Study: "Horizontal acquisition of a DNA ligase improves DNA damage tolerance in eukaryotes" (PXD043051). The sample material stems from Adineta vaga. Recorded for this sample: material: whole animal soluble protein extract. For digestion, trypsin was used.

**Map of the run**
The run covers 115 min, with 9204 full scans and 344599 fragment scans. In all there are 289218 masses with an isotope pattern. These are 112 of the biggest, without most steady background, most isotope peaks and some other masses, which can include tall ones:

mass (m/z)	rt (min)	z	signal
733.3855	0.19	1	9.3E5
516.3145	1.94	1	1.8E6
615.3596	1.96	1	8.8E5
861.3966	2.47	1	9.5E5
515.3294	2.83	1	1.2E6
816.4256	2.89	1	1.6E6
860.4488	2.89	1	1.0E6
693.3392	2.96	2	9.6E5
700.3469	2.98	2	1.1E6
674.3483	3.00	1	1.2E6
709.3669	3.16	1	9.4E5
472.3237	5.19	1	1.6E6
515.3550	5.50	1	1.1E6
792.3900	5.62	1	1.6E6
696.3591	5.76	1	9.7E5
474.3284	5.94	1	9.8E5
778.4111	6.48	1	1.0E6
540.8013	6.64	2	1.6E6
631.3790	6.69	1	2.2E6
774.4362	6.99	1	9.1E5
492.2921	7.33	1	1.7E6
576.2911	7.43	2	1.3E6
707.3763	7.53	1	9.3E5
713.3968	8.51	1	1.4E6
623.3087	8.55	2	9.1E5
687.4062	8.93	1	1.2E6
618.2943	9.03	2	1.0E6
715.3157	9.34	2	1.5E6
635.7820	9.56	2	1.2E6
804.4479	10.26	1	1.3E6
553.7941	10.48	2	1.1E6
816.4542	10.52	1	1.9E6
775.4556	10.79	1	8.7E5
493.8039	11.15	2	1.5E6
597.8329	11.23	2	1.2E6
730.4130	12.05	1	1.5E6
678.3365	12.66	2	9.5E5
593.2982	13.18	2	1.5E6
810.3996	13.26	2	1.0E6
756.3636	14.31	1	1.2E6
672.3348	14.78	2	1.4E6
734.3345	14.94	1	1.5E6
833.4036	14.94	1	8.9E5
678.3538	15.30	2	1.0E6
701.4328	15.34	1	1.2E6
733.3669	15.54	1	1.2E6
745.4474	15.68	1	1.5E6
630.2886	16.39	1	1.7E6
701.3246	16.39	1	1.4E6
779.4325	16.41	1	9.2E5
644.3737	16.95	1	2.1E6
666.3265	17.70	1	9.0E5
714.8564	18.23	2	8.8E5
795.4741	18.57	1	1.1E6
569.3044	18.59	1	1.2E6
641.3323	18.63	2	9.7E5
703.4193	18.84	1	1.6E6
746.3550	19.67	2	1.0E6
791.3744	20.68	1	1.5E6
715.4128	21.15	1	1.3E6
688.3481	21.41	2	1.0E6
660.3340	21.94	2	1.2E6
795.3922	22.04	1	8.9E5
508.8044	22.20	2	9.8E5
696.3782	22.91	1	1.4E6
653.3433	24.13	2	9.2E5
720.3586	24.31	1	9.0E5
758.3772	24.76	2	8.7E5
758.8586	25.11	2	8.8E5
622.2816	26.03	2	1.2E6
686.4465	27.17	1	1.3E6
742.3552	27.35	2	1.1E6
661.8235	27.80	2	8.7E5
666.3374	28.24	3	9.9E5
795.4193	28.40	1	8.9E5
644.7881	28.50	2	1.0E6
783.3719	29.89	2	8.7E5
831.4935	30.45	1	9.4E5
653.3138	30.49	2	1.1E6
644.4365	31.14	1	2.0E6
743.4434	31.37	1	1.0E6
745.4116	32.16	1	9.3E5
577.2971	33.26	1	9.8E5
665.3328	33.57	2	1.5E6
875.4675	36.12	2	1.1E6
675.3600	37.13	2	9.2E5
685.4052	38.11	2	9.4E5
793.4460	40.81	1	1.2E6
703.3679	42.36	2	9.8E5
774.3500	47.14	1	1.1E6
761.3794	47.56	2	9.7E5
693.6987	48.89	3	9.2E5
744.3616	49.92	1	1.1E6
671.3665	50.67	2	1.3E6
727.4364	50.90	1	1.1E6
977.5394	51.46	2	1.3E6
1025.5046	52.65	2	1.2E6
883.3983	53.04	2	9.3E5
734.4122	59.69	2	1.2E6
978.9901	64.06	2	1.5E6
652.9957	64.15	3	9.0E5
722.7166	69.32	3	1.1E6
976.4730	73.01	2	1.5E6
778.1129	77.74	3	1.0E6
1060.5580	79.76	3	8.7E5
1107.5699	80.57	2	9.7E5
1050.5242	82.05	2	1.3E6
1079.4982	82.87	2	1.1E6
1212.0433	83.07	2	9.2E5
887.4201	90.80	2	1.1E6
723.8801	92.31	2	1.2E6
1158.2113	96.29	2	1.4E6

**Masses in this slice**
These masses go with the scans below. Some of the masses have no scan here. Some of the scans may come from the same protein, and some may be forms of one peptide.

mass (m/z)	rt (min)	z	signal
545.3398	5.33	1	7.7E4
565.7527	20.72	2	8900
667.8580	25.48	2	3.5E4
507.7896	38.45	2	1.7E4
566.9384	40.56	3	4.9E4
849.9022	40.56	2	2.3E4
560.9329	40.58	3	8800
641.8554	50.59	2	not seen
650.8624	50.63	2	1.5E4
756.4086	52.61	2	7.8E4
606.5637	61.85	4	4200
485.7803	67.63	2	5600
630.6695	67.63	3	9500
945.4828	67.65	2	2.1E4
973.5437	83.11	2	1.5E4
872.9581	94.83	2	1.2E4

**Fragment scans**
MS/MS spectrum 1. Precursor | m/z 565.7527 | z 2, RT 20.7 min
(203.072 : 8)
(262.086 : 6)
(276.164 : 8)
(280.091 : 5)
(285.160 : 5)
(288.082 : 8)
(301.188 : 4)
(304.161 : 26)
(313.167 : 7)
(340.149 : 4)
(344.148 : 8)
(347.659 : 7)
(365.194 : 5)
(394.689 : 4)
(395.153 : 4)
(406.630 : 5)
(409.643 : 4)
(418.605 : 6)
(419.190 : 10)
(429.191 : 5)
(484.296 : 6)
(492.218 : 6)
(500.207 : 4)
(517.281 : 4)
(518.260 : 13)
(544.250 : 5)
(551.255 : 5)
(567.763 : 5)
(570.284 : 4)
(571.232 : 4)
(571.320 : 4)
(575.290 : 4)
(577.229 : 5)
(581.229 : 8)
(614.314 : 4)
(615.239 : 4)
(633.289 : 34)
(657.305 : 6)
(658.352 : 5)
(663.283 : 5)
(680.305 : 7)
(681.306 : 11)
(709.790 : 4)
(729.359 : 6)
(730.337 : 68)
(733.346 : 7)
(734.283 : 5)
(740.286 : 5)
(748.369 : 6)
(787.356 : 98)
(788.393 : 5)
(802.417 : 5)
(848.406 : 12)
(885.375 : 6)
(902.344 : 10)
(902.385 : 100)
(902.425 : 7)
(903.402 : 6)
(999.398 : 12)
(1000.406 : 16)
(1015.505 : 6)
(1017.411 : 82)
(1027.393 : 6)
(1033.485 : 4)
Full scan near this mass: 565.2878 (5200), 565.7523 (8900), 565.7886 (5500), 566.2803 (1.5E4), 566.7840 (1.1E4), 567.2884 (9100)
Ion assignments:
| m/z | ion |
|---|---|
| 304.161 | y2 |
| 419.190 | y3 |
| 518.260 | y4 |
| 633.289 | y5 |
| 730.337 | y6 |
| 787.356 | y7 |
| 902.385 | y8 |
| 1017.411 | y9 |
| 344.148 | b3 |
| 885.375 | y8-NH3 |
| 999.398 | y9-H2O |
| 500.207 | y9-H2O 2+ |
| 288.082 | internal DDG |
Best candidate: IDDGPDVDER (very high)
Source protein: Uncharacterized protein (JYZ213_LOCUS9629, A0A813YFW8, Adineta steineri)

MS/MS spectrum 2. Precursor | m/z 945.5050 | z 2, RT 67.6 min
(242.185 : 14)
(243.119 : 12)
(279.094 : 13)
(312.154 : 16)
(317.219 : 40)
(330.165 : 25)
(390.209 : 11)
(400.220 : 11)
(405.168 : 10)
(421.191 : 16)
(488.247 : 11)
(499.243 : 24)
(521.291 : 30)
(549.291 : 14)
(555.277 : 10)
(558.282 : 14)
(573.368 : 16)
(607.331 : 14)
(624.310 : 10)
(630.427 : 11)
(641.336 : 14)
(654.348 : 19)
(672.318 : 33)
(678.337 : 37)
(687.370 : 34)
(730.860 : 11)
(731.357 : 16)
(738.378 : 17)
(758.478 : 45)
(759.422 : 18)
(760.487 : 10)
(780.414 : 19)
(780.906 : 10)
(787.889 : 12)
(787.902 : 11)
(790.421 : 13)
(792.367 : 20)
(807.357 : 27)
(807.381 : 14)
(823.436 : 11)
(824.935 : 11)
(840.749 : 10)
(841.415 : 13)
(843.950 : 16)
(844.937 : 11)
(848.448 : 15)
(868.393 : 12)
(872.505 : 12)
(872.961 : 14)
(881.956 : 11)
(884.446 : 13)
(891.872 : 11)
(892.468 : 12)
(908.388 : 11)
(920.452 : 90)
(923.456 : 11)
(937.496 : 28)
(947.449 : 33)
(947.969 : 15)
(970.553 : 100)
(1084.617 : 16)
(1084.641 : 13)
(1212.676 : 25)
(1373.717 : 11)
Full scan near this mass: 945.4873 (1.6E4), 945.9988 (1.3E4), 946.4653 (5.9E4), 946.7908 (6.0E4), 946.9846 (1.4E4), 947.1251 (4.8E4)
Ion assignments:
| m/z | ion |
|---|---|
| 317.219 | y3 |
| 630.427 | y6 |
| 758.478 | y7 |
| 970.553 | y9 |
| 1212.676 | y11 |
| 549.291 | b4 |
| 678.337 | b5 |
| 807.381 | b6 |
| 920.452 | b7 |
| 843.950 | b14 2+ |
| 872.961 | y15-NH3 2+ |
| 672.318 | b11-H2O 2+ |
| 521.291 | a4 |
| 892.468 | a7 |
| 421.191 | internal C(+57.02)FI |
| 555.277 | internal PDQTL |
| 654.348 | internal PDQTLV |
Best candidate: KC(+57.02)FIEEIPDQTLVIGK (very high)
Source protein: GOLD domain-containing protein (EDS130_LOCUS25627, A0A816GRW5, Adineta ricciae)

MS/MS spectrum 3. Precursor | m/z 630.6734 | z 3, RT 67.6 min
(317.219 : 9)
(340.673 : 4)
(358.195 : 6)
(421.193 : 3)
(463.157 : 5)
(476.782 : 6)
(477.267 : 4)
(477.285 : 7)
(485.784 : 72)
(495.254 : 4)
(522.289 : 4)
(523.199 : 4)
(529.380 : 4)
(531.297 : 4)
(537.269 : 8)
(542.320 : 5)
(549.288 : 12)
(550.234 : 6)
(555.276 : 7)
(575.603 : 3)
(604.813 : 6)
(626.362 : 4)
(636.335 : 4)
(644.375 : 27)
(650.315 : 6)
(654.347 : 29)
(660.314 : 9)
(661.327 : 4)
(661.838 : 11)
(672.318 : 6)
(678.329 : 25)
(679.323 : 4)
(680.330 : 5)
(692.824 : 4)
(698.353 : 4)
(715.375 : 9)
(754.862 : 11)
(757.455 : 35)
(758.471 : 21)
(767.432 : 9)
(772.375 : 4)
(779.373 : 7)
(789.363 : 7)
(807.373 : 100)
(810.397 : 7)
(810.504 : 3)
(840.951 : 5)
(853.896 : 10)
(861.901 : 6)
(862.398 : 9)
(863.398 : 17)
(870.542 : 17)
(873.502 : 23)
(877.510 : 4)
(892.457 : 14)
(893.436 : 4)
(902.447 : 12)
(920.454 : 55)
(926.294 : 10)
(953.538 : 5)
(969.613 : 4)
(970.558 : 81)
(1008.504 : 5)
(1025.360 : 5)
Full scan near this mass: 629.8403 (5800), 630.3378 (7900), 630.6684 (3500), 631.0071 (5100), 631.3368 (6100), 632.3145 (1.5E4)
The same neutral mass as scan 2, at another charge and at about the same time. Recurring here: scan 2's b4, b5, b6, b7, y3, y7 and y9.
Ion assignments:
| m/z | ion |
|---|---|
| 317.219 | y3 |
| 529.380 | y5 |
| 758.471 | y7 |
| 873.502 | y8 |
| 970.558 | y9 |
| 485.784 | y9 2+ |
| 542.320 | y10 2+ |
| 549.288 | b4 |
| 678.329 | b5 |
| 807.373 | b6 |
| 920.454 | b7 |
| 953.538 | y9-NH3 |
| 476.782 | y9-H2O 2+ |
| 477.267 | y9-NH3 2+ |
| 660.314 | b5-H2O |
| 789.363 | b6-H2O |
| 902.447 | b7-H2O |
| 672.318 | b11-H2O 2+ |
| 779.373 | a6 |
| 892.457 | a7 |
| 421.193 | internal C(+57.02)FI |
| 550.234 | internal C(+57.02)FIE |
| 555.276 | internal PDQTL |
| 654.347 | internal PDQTLV |
Best candidate: KC(+57.02)FIEEIPDQTLVIGK (very high)
Source protein: GOLD domain-containing protein (EDS130_LOCUS25627, A0A816GRW5, Adineta ricciae)

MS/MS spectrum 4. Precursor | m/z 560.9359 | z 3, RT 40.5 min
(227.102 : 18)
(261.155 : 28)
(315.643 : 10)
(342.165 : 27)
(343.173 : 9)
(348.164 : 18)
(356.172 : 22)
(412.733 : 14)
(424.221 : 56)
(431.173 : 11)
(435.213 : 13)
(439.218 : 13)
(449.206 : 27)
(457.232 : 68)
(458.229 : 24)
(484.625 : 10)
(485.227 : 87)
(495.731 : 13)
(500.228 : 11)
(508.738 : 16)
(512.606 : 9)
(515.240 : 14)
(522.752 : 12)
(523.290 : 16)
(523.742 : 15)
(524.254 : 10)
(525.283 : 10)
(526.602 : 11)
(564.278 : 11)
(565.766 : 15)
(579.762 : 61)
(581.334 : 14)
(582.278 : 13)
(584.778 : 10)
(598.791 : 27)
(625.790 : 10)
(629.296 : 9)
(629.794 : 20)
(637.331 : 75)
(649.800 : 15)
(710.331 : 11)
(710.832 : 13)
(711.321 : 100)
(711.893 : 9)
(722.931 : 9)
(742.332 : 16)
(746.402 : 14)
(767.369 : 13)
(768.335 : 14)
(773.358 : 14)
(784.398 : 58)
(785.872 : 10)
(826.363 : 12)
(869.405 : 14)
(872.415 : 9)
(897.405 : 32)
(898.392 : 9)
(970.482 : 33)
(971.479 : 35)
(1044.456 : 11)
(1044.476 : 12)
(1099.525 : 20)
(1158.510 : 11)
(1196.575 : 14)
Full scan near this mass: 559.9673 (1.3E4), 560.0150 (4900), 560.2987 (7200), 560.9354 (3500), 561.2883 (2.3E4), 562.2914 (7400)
Ion assignments:
| m/z | ion |
|---|---|
| 261.155 | y2 |
| 424.221 | y3 |
| 523.290 | y4 |
| 637.331 | y5 |
| 784.398 | y6 |
| 970.482 | y7 |
| 1099.525 | y8 |
| 1196.575 | y9 |
| 598.791 | y9 2+ |
| 348.164 | b3 |
| 485.227 | b4 |
| 582.278 | b5 |
| 711.321 | b6 |
| 897.405 | b7 |
| 449.206 | b7 2+ |
| 1044.476 | b8 |
| 1158.510 | b9 |
| 579.762 | b9 2+ |
| 629.296 | b10 2+ |
| 710.832 | b11 2+ |
| 767.369 | y6-NH3 |
| 564.278 | b5-H2O |
| 457.232 | a4 |
| 869.405 | a7 |
| 227.102 | internal PE |
| 524.254 | internal FNVY |
| 971.479 | y7 isotope |
Best candidate: LD(-18.01)HHPEWFNVYNK (high)
Source protein: 4a-hydroxytetrahydrobiopterin dehydratase (XAT740_LOCUS55519, A0A816ESR0, Adineta ricciae)

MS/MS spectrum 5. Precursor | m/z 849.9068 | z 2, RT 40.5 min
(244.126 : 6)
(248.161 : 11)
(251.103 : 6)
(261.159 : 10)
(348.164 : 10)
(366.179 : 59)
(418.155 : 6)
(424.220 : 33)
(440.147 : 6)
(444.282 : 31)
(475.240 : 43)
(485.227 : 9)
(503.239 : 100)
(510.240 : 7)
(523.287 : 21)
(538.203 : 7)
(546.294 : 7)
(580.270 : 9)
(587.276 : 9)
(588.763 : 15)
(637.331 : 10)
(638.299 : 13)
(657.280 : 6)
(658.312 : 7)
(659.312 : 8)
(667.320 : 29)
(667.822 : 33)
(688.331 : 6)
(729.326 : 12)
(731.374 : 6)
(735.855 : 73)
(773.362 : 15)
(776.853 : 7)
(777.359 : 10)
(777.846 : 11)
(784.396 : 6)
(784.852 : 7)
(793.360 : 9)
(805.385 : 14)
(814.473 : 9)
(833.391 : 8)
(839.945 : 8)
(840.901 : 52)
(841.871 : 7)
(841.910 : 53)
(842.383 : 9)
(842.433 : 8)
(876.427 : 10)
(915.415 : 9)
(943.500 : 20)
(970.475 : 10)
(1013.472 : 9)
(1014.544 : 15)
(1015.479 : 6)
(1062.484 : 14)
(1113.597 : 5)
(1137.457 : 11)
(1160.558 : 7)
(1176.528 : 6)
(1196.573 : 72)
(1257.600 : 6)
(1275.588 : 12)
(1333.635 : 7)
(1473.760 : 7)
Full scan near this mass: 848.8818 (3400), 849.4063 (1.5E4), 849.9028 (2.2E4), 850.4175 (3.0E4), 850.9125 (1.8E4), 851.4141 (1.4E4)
Compared with scan 4, this peptide measures about 18.01 Da heavier. The peaks in common include that scan's y2, y3, y4, y5, y6, y7 and y9. Moved by the same mass: scan 4's b3 to 366.179, b4 to 503.239, b6 to 729.326, b7 to 915.415, b8 to 1062.484.
Ion assignments:
| m/z | ion |
|---|---|
| 261.159 | y2 |
| 424.220 | y3 |
| 523.287 | y4 |
| 637.331 | y5 |
| 784.396 | y6 |
| 970.475 | y7 |
| 1196.573 | y9 |
| 1333.635 | y10 |
| 667.320 | y10 2+ |
| 735.855 | y11 2+ |
| 793.360 | y12 2+ |
| 366.179 | b3 |
| 503.239 | b4 |
| 729.326 | b6 |
| 915.415 | b7 |
| 1062.484 | b8 |
| 1176.528 | b9 |
| 588.763 | b9 2+ |
| 1275.588 | b10 |
| 638.299 | b10 2+ |
| 776.853 | b12 2+ |
| 244.126 | y2-NH3 |
| 658.312 | y10-H2O 2+ |
| 784.852 | y12-NH3 2+ |
| 348.164 | b3-H2O |
| 485.227 | b4-H2O |
| 1257.600 | b10-H2O |
| 475.240 | a4 |
| 840.901 | p-H2O 2+ |
| 773.362 | internal PEWFNV |
| 667.822 | y10 2+ isotope |
| 777.359 | b12 2+ isotope |
Best candidate: LDHHPEWFNVYNK (very high)
Source protein: 4a-hydroxytetrahydrobiopterin dehydratase (XAT740_LOCUS55519, A0A816ESR0, Adineta ricciae)

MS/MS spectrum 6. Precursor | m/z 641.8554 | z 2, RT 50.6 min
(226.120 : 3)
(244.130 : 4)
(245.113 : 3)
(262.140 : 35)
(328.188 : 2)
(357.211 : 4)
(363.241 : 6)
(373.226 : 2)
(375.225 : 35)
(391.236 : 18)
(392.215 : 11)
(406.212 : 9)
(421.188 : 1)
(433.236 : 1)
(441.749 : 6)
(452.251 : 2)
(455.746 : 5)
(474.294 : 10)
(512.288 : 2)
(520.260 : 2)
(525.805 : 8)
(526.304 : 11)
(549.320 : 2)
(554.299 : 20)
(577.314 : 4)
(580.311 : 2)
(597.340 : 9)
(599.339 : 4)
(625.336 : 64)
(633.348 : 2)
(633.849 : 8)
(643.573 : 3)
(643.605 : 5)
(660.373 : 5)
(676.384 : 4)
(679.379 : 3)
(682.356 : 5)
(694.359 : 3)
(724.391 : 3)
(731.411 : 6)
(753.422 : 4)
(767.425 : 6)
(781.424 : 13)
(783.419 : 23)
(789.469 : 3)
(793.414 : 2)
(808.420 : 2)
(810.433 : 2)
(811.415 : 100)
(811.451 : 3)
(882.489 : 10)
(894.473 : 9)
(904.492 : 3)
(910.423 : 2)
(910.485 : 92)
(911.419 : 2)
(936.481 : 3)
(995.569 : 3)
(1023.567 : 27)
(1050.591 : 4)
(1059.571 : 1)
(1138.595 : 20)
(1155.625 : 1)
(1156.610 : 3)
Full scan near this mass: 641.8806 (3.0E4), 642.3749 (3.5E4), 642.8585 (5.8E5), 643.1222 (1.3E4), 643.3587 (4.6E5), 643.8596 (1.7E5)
Ion assignments: -
Best candidate: no confident match

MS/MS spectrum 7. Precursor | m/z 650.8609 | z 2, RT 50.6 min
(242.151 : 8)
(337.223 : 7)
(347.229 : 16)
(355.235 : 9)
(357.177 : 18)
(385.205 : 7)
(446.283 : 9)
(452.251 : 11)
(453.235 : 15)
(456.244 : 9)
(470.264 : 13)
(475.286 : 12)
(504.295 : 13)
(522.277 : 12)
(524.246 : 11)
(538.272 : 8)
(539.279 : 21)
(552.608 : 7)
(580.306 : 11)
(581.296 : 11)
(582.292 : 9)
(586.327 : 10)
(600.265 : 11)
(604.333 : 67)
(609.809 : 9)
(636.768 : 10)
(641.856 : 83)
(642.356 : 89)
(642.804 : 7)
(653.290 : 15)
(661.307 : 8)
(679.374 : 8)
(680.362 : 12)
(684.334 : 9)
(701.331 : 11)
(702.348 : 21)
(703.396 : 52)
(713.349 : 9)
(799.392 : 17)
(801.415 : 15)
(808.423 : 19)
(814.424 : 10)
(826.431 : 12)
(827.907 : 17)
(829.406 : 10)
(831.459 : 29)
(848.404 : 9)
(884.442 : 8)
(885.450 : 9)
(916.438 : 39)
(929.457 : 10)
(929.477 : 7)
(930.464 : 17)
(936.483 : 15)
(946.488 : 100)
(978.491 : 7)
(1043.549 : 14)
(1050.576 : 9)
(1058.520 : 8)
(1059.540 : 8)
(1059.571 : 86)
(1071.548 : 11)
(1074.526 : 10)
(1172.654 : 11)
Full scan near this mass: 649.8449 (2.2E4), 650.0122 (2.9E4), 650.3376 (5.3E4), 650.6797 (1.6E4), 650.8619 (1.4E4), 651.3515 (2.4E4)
Ion assignments:
| m/z | ion |
|---|---|
| 347.229 | y3 |
| 475.286 | y4 |
| 604.333 | y5 |
| 703.396 | y6 |
| 831.459 | y7 |
| 946.488 | y8 |
| 1059.571 | y9 |
| 1172.654 | y10 |
| 242.151 | b2 |
| 355.235 | b3 |
| 470.264 | b4 |
| 826.431 | b7 |
| 586.327 | y5-H2O |
| 814.424 | y7-NH3 |
| 929.457 | y8-NH3 |
| 337.223 | b3-H2O |
| 452.251 | b4-H2O |
| 453.235 | b4-NH3 |
| 580.306 | b5-H2O |
| 581.296 | b5-NH3 |
| 679.374 | b6-H2O |
| 680.362 | b6-NH3 |
| 808.423 | b7-H2O |
| 936.483 | b8-H2O |
| 641.856 | p-H2O 2+ |
| 642.356 | p-NH3 2+ |
| 357.177 | internal IDQ |
| 456.244 | internal IDQV |
Best candidate: QLIDQVEQISK (low); else QLLDQVEQISK (low)
The sequence fits with Ile and with Leu.
Source protein: GOLD domain-containing protein (EDS130_LOCUS25627, A0A816GRW5, Adineta ricciae)

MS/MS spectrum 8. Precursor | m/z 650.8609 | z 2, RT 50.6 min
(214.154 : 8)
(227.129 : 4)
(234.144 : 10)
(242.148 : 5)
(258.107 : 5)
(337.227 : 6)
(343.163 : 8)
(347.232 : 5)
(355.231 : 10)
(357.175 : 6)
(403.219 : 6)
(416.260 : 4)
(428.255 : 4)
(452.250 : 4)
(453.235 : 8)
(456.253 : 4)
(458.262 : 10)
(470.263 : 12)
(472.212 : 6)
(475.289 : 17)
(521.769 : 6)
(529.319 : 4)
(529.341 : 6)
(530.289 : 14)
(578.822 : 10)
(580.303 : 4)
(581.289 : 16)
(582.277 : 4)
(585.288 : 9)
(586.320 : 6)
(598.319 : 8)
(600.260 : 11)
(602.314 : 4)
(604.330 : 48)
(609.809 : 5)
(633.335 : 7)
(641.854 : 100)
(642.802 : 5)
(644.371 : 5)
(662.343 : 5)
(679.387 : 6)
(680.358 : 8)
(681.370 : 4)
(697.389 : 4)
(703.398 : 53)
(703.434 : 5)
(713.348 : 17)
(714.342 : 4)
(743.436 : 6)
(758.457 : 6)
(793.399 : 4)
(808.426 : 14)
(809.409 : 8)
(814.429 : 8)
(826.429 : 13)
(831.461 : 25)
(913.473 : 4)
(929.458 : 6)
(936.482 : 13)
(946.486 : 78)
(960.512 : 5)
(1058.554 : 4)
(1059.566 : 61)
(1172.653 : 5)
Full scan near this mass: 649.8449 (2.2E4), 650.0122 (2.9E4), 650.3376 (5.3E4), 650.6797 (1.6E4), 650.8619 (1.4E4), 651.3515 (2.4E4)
Ion assignments:
| m/z | ion |
|---|---|
| 234.144 | y2 |
| 347.232 | y3 |
| 475.289 | y4 |
| 604.330 | y5 |
| 703.398 | y6 |
| 831.461 | y7 |
| 946.486 | y8 |
| 1059.566 | y9 |
| 530.289 | y9 2+ |
| 1172.653 | y10 |
| 242.148 | b2 |
| 355.231 | b3 |
| 470.263 | b4 |
| 598.319 | b5 |
| 697.389 | b6 |
| 826.429 | b7 |
| 458.262 | y4-NH3 |
| 586.320 | y5-H2O |
| 814.429 | y7-NH3 |
| 929.458 | y8-NH3 |
| 521.769 | y9-NH3 2+ |
| 337.227 | b3-H2O |
| 452.250 | b4-H2O |
| 453.235 | b4-NH3 |
| 580.303 | b5-H2O |
| 581.289 | b5-NH3 |
| 679.387 | b6-H2O |
| 680.358 | b6-NH3 |
| 808.426 | b7-H2O |
| 809.409 | b7-NH3 |
| 936.482 | b8-H2O |
| 214.154 | a2 |
| 641.854 | p-H2O 2+ |
| 258.107 | internal EQ |
| 343.163 | internal DQV |
| 357.175 | internal IDQ |
Best candidate: QLIDQVEQISK (low); else QLLDQVEQISK (low)
The sequence fits with Ile and with Leu.
Source protein: GOLD domain-containing protein (EDS130_LOCUS25627, A0A816GRW5, Adineta ricciae)

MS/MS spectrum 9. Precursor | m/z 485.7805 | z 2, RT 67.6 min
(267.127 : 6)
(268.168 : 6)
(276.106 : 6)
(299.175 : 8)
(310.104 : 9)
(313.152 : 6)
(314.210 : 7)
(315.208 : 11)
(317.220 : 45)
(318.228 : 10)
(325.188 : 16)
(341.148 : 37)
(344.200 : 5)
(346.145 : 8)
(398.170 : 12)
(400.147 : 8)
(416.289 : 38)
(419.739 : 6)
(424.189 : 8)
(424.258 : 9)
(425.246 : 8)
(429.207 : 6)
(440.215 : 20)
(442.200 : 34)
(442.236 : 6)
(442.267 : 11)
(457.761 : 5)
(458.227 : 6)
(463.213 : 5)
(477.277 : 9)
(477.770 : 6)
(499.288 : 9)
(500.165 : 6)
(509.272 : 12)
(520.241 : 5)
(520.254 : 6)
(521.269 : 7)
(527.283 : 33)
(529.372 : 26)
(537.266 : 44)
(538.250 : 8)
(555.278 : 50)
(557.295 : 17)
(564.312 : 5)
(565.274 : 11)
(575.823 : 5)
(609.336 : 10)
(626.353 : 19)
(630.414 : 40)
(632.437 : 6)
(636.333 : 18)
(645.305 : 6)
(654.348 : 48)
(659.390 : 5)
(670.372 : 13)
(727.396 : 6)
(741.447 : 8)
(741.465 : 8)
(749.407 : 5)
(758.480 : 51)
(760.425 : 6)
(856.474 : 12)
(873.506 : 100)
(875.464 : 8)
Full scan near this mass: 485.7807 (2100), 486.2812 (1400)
Against scan 2, this peptide measures about 919.45 Da lighter. The two peak together, so the shorter may have broken off the longer in the ion source. The peaks in common include scan 2's y3, y6 and y7.
Ion assignments:
| m/z | ion |
|---|---|
| 317.220 | y3 |
| 416.289 | y4 |
| 529.372 | y5 |
| 630.414 | y6 |
| 758.480 | y7 |
| 873.506 | y8 |
| 341.148 | b3 |
| 442.200 | b4 |
| 555.278 | b5 |
| 654.348 | b6 |
| 741.447 | y7-NH3 |
| 856.474 | y8-NH3 |
| 424.189 | b4-H2O |
| 537.266 | b5-H2O |
| 538.250 | b5-NH3 |
| 636.333 | b6-H2O |
| 313.152 | a3 |
| 527.283 | a5 |
| 626.353 | a6 |
| 314.210 | internal TLV |
| 442.267 | internal QTLV |
| 458.227 | internal DQTL |
Best candidate: PDQTLVIGK (very high)
Source protein: GOLD domain-containing protein (EDS130_LOCUS25627, A0A816GRW5, Adineta ricciae)

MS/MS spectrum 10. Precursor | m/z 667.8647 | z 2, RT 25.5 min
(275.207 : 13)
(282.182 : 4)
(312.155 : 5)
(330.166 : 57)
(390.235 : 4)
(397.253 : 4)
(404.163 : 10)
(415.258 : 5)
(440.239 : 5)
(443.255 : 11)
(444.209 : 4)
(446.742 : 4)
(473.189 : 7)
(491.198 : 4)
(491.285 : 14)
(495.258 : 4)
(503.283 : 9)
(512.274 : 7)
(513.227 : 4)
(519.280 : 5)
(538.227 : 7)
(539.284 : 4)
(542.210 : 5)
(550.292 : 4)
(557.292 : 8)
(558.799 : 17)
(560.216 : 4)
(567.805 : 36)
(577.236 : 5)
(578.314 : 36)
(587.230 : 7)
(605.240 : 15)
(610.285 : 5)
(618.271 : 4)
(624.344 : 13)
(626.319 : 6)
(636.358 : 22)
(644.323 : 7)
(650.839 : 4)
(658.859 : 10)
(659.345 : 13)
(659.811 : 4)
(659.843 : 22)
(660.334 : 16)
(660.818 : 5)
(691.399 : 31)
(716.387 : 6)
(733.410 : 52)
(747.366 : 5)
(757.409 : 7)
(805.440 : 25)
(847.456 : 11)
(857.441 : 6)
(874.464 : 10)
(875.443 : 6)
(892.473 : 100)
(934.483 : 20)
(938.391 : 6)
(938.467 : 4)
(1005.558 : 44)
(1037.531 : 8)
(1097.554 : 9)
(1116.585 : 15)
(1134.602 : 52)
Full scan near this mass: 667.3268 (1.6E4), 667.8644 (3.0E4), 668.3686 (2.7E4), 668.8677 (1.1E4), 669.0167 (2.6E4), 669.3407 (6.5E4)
Ion assignments:
| m/z | ion |
|---|---|
| 275.207 | y2 |
| 390.235 | y3 |
| 491.285 | y4 |
| 578.314 | y5 |
| 691.399 | y6 |
| 805.440 | y7 |
| 1134.602 | y10 |
| 567.805 | y10 2+ |
| 624.344 | y11 2+ |
| 644.323 | b6 |
| 757.409 | b7 |
| 1116.585 | y10-H2O |
| 558.799 | y10-H2O 2+ |
| 512.274 | b5-H2O |
| 626.319 | b6-H2O |
| 658.859 | p-H2O 2+ |
| 659.345 | p-NH3 2+ |
| 312.155 | internal DIT-H2O |
| 330.166 | internal DIT |
| 444.209 | internal DITN |
Best candidate: SIDITNISTDKK (very high)
Source protein: Uncharacterized protein (XAT740_LOCUS55631, A0A816F3U0, Adineta ricciae)

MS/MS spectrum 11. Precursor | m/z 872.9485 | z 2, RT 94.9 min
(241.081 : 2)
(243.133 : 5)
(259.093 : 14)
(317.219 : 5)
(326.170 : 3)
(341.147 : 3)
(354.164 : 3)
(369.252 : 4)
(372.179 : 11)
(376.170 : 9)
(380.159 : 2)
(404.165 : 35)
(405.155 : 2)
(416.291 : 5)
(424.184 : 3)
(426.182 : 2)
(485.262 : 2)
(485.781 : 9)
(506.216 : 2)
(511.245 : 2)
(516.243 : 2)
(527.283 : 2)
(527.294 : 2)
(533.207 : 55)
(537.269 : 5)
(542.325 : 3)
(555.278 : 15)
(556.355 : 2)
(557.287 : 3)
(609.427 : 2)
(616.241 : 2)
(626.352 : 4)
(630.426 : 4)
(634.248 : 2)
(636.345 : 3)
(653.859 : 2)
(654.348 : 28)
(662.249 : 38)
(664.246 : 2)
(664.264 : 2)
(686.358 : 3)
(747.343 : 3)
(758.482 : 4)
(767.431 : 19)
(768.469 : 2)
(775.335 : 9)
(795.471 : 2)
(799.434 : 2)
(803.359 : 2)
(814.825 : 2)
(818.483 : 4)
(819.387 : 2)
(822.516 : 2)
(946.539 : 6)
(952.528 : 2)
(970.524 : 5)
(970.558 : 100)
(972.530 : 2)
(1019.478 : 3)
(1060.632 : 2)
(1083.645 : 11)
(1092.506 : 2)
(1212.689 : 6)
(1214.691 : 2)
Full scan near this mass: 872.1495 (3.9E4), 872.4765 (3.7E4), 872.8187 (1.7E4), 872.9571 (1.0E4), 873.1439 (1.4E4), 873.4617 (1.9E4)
Against scan 2, the neutral mass is about 145.11 Da lighter. Recurring here: that scan's y3, y6, y7, y9 and y11. Shifted by that mass: that scan's b7 to 775.335 (b6 here).
Ion assignments:
| m/z | ion |
|---|---|
| 317.219 | y3 |
| 416.291 | y4 |
| 630.426 | y6 |
| 758.482 | y7 |
| 970.558 | y9 |
| 485.781 | y9 2+ |
| 1083.645 | y10 |
| 542.325 | y10 2+ |
| 1212.689 | y11 |
| 404.165 | b3 |
| 533.207 | b4 |
| 662.249 | b5 |
| 775.335 | b6 |
| 376.170 | a3 |
| 747.343 | a6 |
| 241.081 | internal EE-H2O |
| 243.133 | internal IE |
| 259.093 | internal EE |
| 326.170 | internal IPD |
| 341.147 | internal PDQ |
| 354.164 | internal IEE-H2O |
| 372.179 | internal IEE |
| 485.262 | internal IEEI |
| 555.278 | internal PDQTL |
| 654.348 | internal PDQTLV |
Best candidate: C(+39.99)FIEEIPDQTLVIGK (moderate)
Source protein: GOLD domain-containing protein (EDS130_LOCUS25627, A0A816GRW5, Adineta ricciae), if the peptide is right

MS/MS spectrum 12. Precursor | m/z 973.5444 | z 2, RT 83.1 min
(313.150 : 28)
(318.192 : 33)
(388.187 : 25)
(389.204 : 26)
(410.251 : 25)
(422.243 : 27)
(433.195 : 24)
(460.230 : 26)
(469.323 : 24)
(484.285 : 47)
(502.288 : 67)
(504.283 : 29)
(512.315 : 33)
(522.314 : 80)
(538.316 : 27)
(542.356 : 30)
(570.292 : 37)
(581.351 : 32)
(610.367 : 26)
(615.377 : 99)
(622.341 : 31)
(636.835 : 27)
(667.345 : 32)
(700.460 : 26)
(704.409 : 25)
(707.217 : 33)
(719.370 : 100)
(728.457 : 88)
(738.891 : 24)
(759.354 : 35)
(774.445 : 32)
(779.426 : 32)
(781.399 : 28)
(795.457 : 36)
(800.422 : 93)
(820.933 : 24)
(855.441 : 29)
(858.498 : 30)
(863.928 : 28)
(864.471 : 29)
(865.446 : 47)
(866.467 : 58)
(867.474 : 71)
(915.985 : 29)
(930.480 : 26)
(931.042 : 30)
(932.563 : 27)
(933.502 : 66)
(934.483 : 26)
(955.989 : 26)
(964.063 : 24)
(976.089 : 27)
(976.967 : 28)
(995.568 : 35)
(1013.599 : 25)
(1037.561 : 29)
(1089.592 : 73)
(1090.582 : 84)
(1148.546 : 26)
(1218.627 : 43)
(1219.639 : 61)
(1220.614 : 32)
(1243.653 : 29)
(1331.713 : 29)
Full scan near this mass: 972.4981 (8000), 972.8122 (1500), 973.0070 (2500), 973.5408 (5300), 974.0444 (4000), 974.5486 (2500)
Ion assignments:
| m/z | ion |
|---|---|
| 719.370 | y6 |
| 933.502 | y8 |
| 1089.592 | y10 |
| 1218.627 | y11 |
| 1331.713 | y12 |
| 389.204 | b4 |
| 502.288 | b5 |
| 615.377 | b6 |
| 728.457 | b7 |
| 1013.599 | b10 |
| 700.460 | a7 |
| 1219.639 | y11 isotope |
Best candidate: ISSTLLLEGVTLEQISSR (high)
Source protein: Uncharacterized protein (XAT740_LOCUS55631, A0A816F3U0, Adineta ricciae)

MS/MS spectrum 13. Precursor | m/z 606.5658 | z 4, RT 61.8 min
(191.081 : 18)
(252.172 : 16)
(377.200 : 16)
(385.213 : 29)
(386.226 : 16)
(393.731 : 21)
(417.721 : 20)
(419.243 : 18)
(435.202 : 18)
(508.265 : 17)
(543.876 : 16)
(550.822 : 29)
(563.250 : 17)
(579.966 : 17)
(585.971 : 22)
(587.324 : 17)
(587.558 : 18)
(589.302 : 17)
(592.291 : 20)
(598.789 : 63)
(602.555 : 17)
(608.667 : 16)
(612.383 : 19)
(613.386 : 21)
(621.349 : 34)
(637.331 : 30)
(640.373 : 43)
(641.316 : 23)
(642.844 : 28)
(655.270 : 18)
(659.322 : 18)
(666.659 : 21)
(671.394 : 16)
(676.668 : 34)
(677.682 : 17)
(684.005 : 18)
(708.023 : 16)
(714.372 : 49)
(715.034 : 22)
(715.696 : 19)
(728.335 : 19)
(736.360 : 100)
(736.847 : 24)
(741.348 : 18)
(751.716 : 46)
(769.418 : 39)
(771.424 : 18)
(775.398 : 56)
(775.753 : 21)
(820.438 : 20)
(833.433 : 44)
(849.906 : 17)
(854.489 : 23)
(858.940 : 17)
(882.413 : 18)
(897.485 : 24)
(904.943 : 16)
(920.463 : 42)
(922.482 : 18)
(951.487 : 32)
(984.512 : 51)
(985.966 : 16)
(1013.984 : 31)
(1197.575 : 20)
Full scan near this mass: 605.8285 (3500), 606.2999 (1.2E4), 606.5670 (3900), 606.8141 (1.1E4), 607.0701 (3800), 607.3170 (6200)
Against scan 4, this peptide measures about 742.45 Da heavier. The peaks in common include scan 4's y5 and y9 2+. Shifted by that mass, divided by the ion's charge: scan 4's b7 2+ to 820.438 (b14 2+ here).
Ion assignments:
| m/z | ion |
|---|---|
| 637.331 | y5 |
| 598.789 | y9 2+ |
| 849.906 | y13 2+ |
| 1013.984 | y16 2+ |
| 751.716 | y18 3+ |
| 775.398 | y19 3+ |
| 820.438 | b14 2+ |
| 904.943 | y14-H2O 2+ |
Best candidate: VALLAEKLDHHPEWFNVYNK (high)
Source protein: 4a-hydroxytetrahydrobiopterin dehydratase (XAT740_LOCUS55519, A0A816ESR0, Adineta ricciae)

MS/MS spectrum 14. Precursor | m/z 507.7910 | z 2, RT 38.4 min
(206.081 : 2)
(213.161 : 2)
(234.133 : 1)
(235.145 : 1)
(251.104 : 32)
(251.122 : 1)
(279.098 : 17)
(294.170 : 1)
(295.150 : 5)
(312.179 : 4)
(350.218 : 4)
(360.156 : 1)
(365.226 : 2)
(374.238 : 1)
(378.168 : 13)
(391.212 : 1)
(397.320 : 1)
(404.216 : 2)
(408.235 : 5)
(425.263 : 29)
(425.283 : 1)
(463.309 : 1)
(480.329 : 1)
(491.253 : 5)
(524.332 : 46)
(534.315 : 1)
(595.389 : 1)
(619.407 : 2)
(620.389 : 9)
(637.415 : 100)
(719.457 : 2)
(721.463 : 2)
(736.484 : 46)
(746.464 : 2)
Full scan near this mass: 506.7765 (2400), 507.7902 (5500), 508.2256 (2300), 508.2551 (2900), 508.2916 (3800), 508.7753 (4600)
Ion assignments:
| m/z | ion |
|---|---|
| 312.179 | y2 |
| 425.263 | y3 |
| 524.332 | y4 |
| 637.415 | y5 |
| 736.484 | y6 |
| 279.098 | b2 |
| 378.168 | b3 |
| 491.253 | b4 |
| 294.170 | y2-H2O |
| 295.150 | y2-NH3 |
| 408.235 | y3-NH3 |
| 620.389 | y5-NH3 |
| 719.457 | y6-NH3 |
| 360.156 | b3-H2O |
| 251.104 | a2 |
| 213.161 | internal VL |
| 350.218 | internal VIH |
Best candidate: DYVLVIHR (very high)
Source protein: Cubilin (EDS130_LOCUS43754, A0A815UPX1, Adineta ricciae)

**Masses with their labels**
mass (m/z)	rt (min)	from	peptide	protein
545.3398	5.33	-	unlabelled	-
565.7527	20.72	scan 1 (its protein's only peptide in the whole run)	IDDGPDVDER	Uncharacterized protein (A0A813YFW8) (rests on one peptide)
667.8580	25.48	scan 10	SIDITNISTDKK	Uncharacterized protein (A0A816F3U0)
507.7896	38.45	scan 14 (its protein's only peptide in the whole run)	DYVLVIHR	Cubilin (A0A815UPX1) (rests on one peptide)
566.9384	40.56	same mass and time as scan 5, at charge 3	LDHHPEWFNVYNK	4a-hydroxytetrahydrobiopterin dehydratase (A0A816ESR0)
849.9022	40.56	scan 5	LDHHPEWFNVYNK	4a-hydroxytetrahydrobiopterin dehydratase (A0A816ESR0)
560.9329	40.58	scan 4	LD(-18.01)HHPEWFNVYNK	4a-hydroxytetrahydrobiopterin dehydratase (A0A816ESR0)
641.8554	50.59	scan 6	unlabelled	-
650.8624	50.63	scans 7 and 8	QLIDQVEQISK (I or L uncertain)	GOLD domain-containing protein (A0A816GRW5)
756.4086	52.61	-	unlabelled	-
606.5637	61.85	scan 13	VALLAEKLDHHPEWFNVYNK	4a-hydroxytetrahydrobiopterin dehydratase (A0A816ESR0)
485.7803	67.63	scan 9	PDQTLVIGK	GOLD domain-containing protein (A0A816GRW5)
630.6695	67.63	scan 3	KC(+57.02)FIEEIPDQTLVIGK	GOLD domain-containing protein (A0A816GRW5)
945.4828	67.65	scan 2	KC(+57.02)FIEEIPDQTLVIGK	GOLD domain-containing protein (A0A816GRW5)
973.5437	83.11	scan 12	ISSTLLLEGVTLEQISSR	Uncharacterized protein (A0A816F3U0)
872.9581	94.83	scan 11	C(+39.99)FIEEIPDQTLVIGK (uncertain)	GOLD domain-containing protein (A0A816GRW5), if the peptide is right

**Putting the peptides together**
- Scans 2, 3, 7, 8 and 9: 3 peptides of GOLD domain-containing protein (EDS130_LOCUS25627, A0A816GRW5, Adineta ricciae). These scans cover residues 33-48 and 153-163 of its 218 residues. Scan 11 may belong here too.
- Scans 4, 5 and 13: 2 peptides of 4a-hydroxytetrahydrobiopterin dehydratase (XAT740_LOCUS55519, A0A816ESR0, Adineta ricciae). These scans cover residues 110-129 of its 164 residues.
- Scans 10 and 12: 2 peptides of Uncharacterized protein (XAT740_LOCUS55631, A0A816F3U0, Adineta ricciae). These scans cover residues 583-600 and 627-638 of its 680 residues.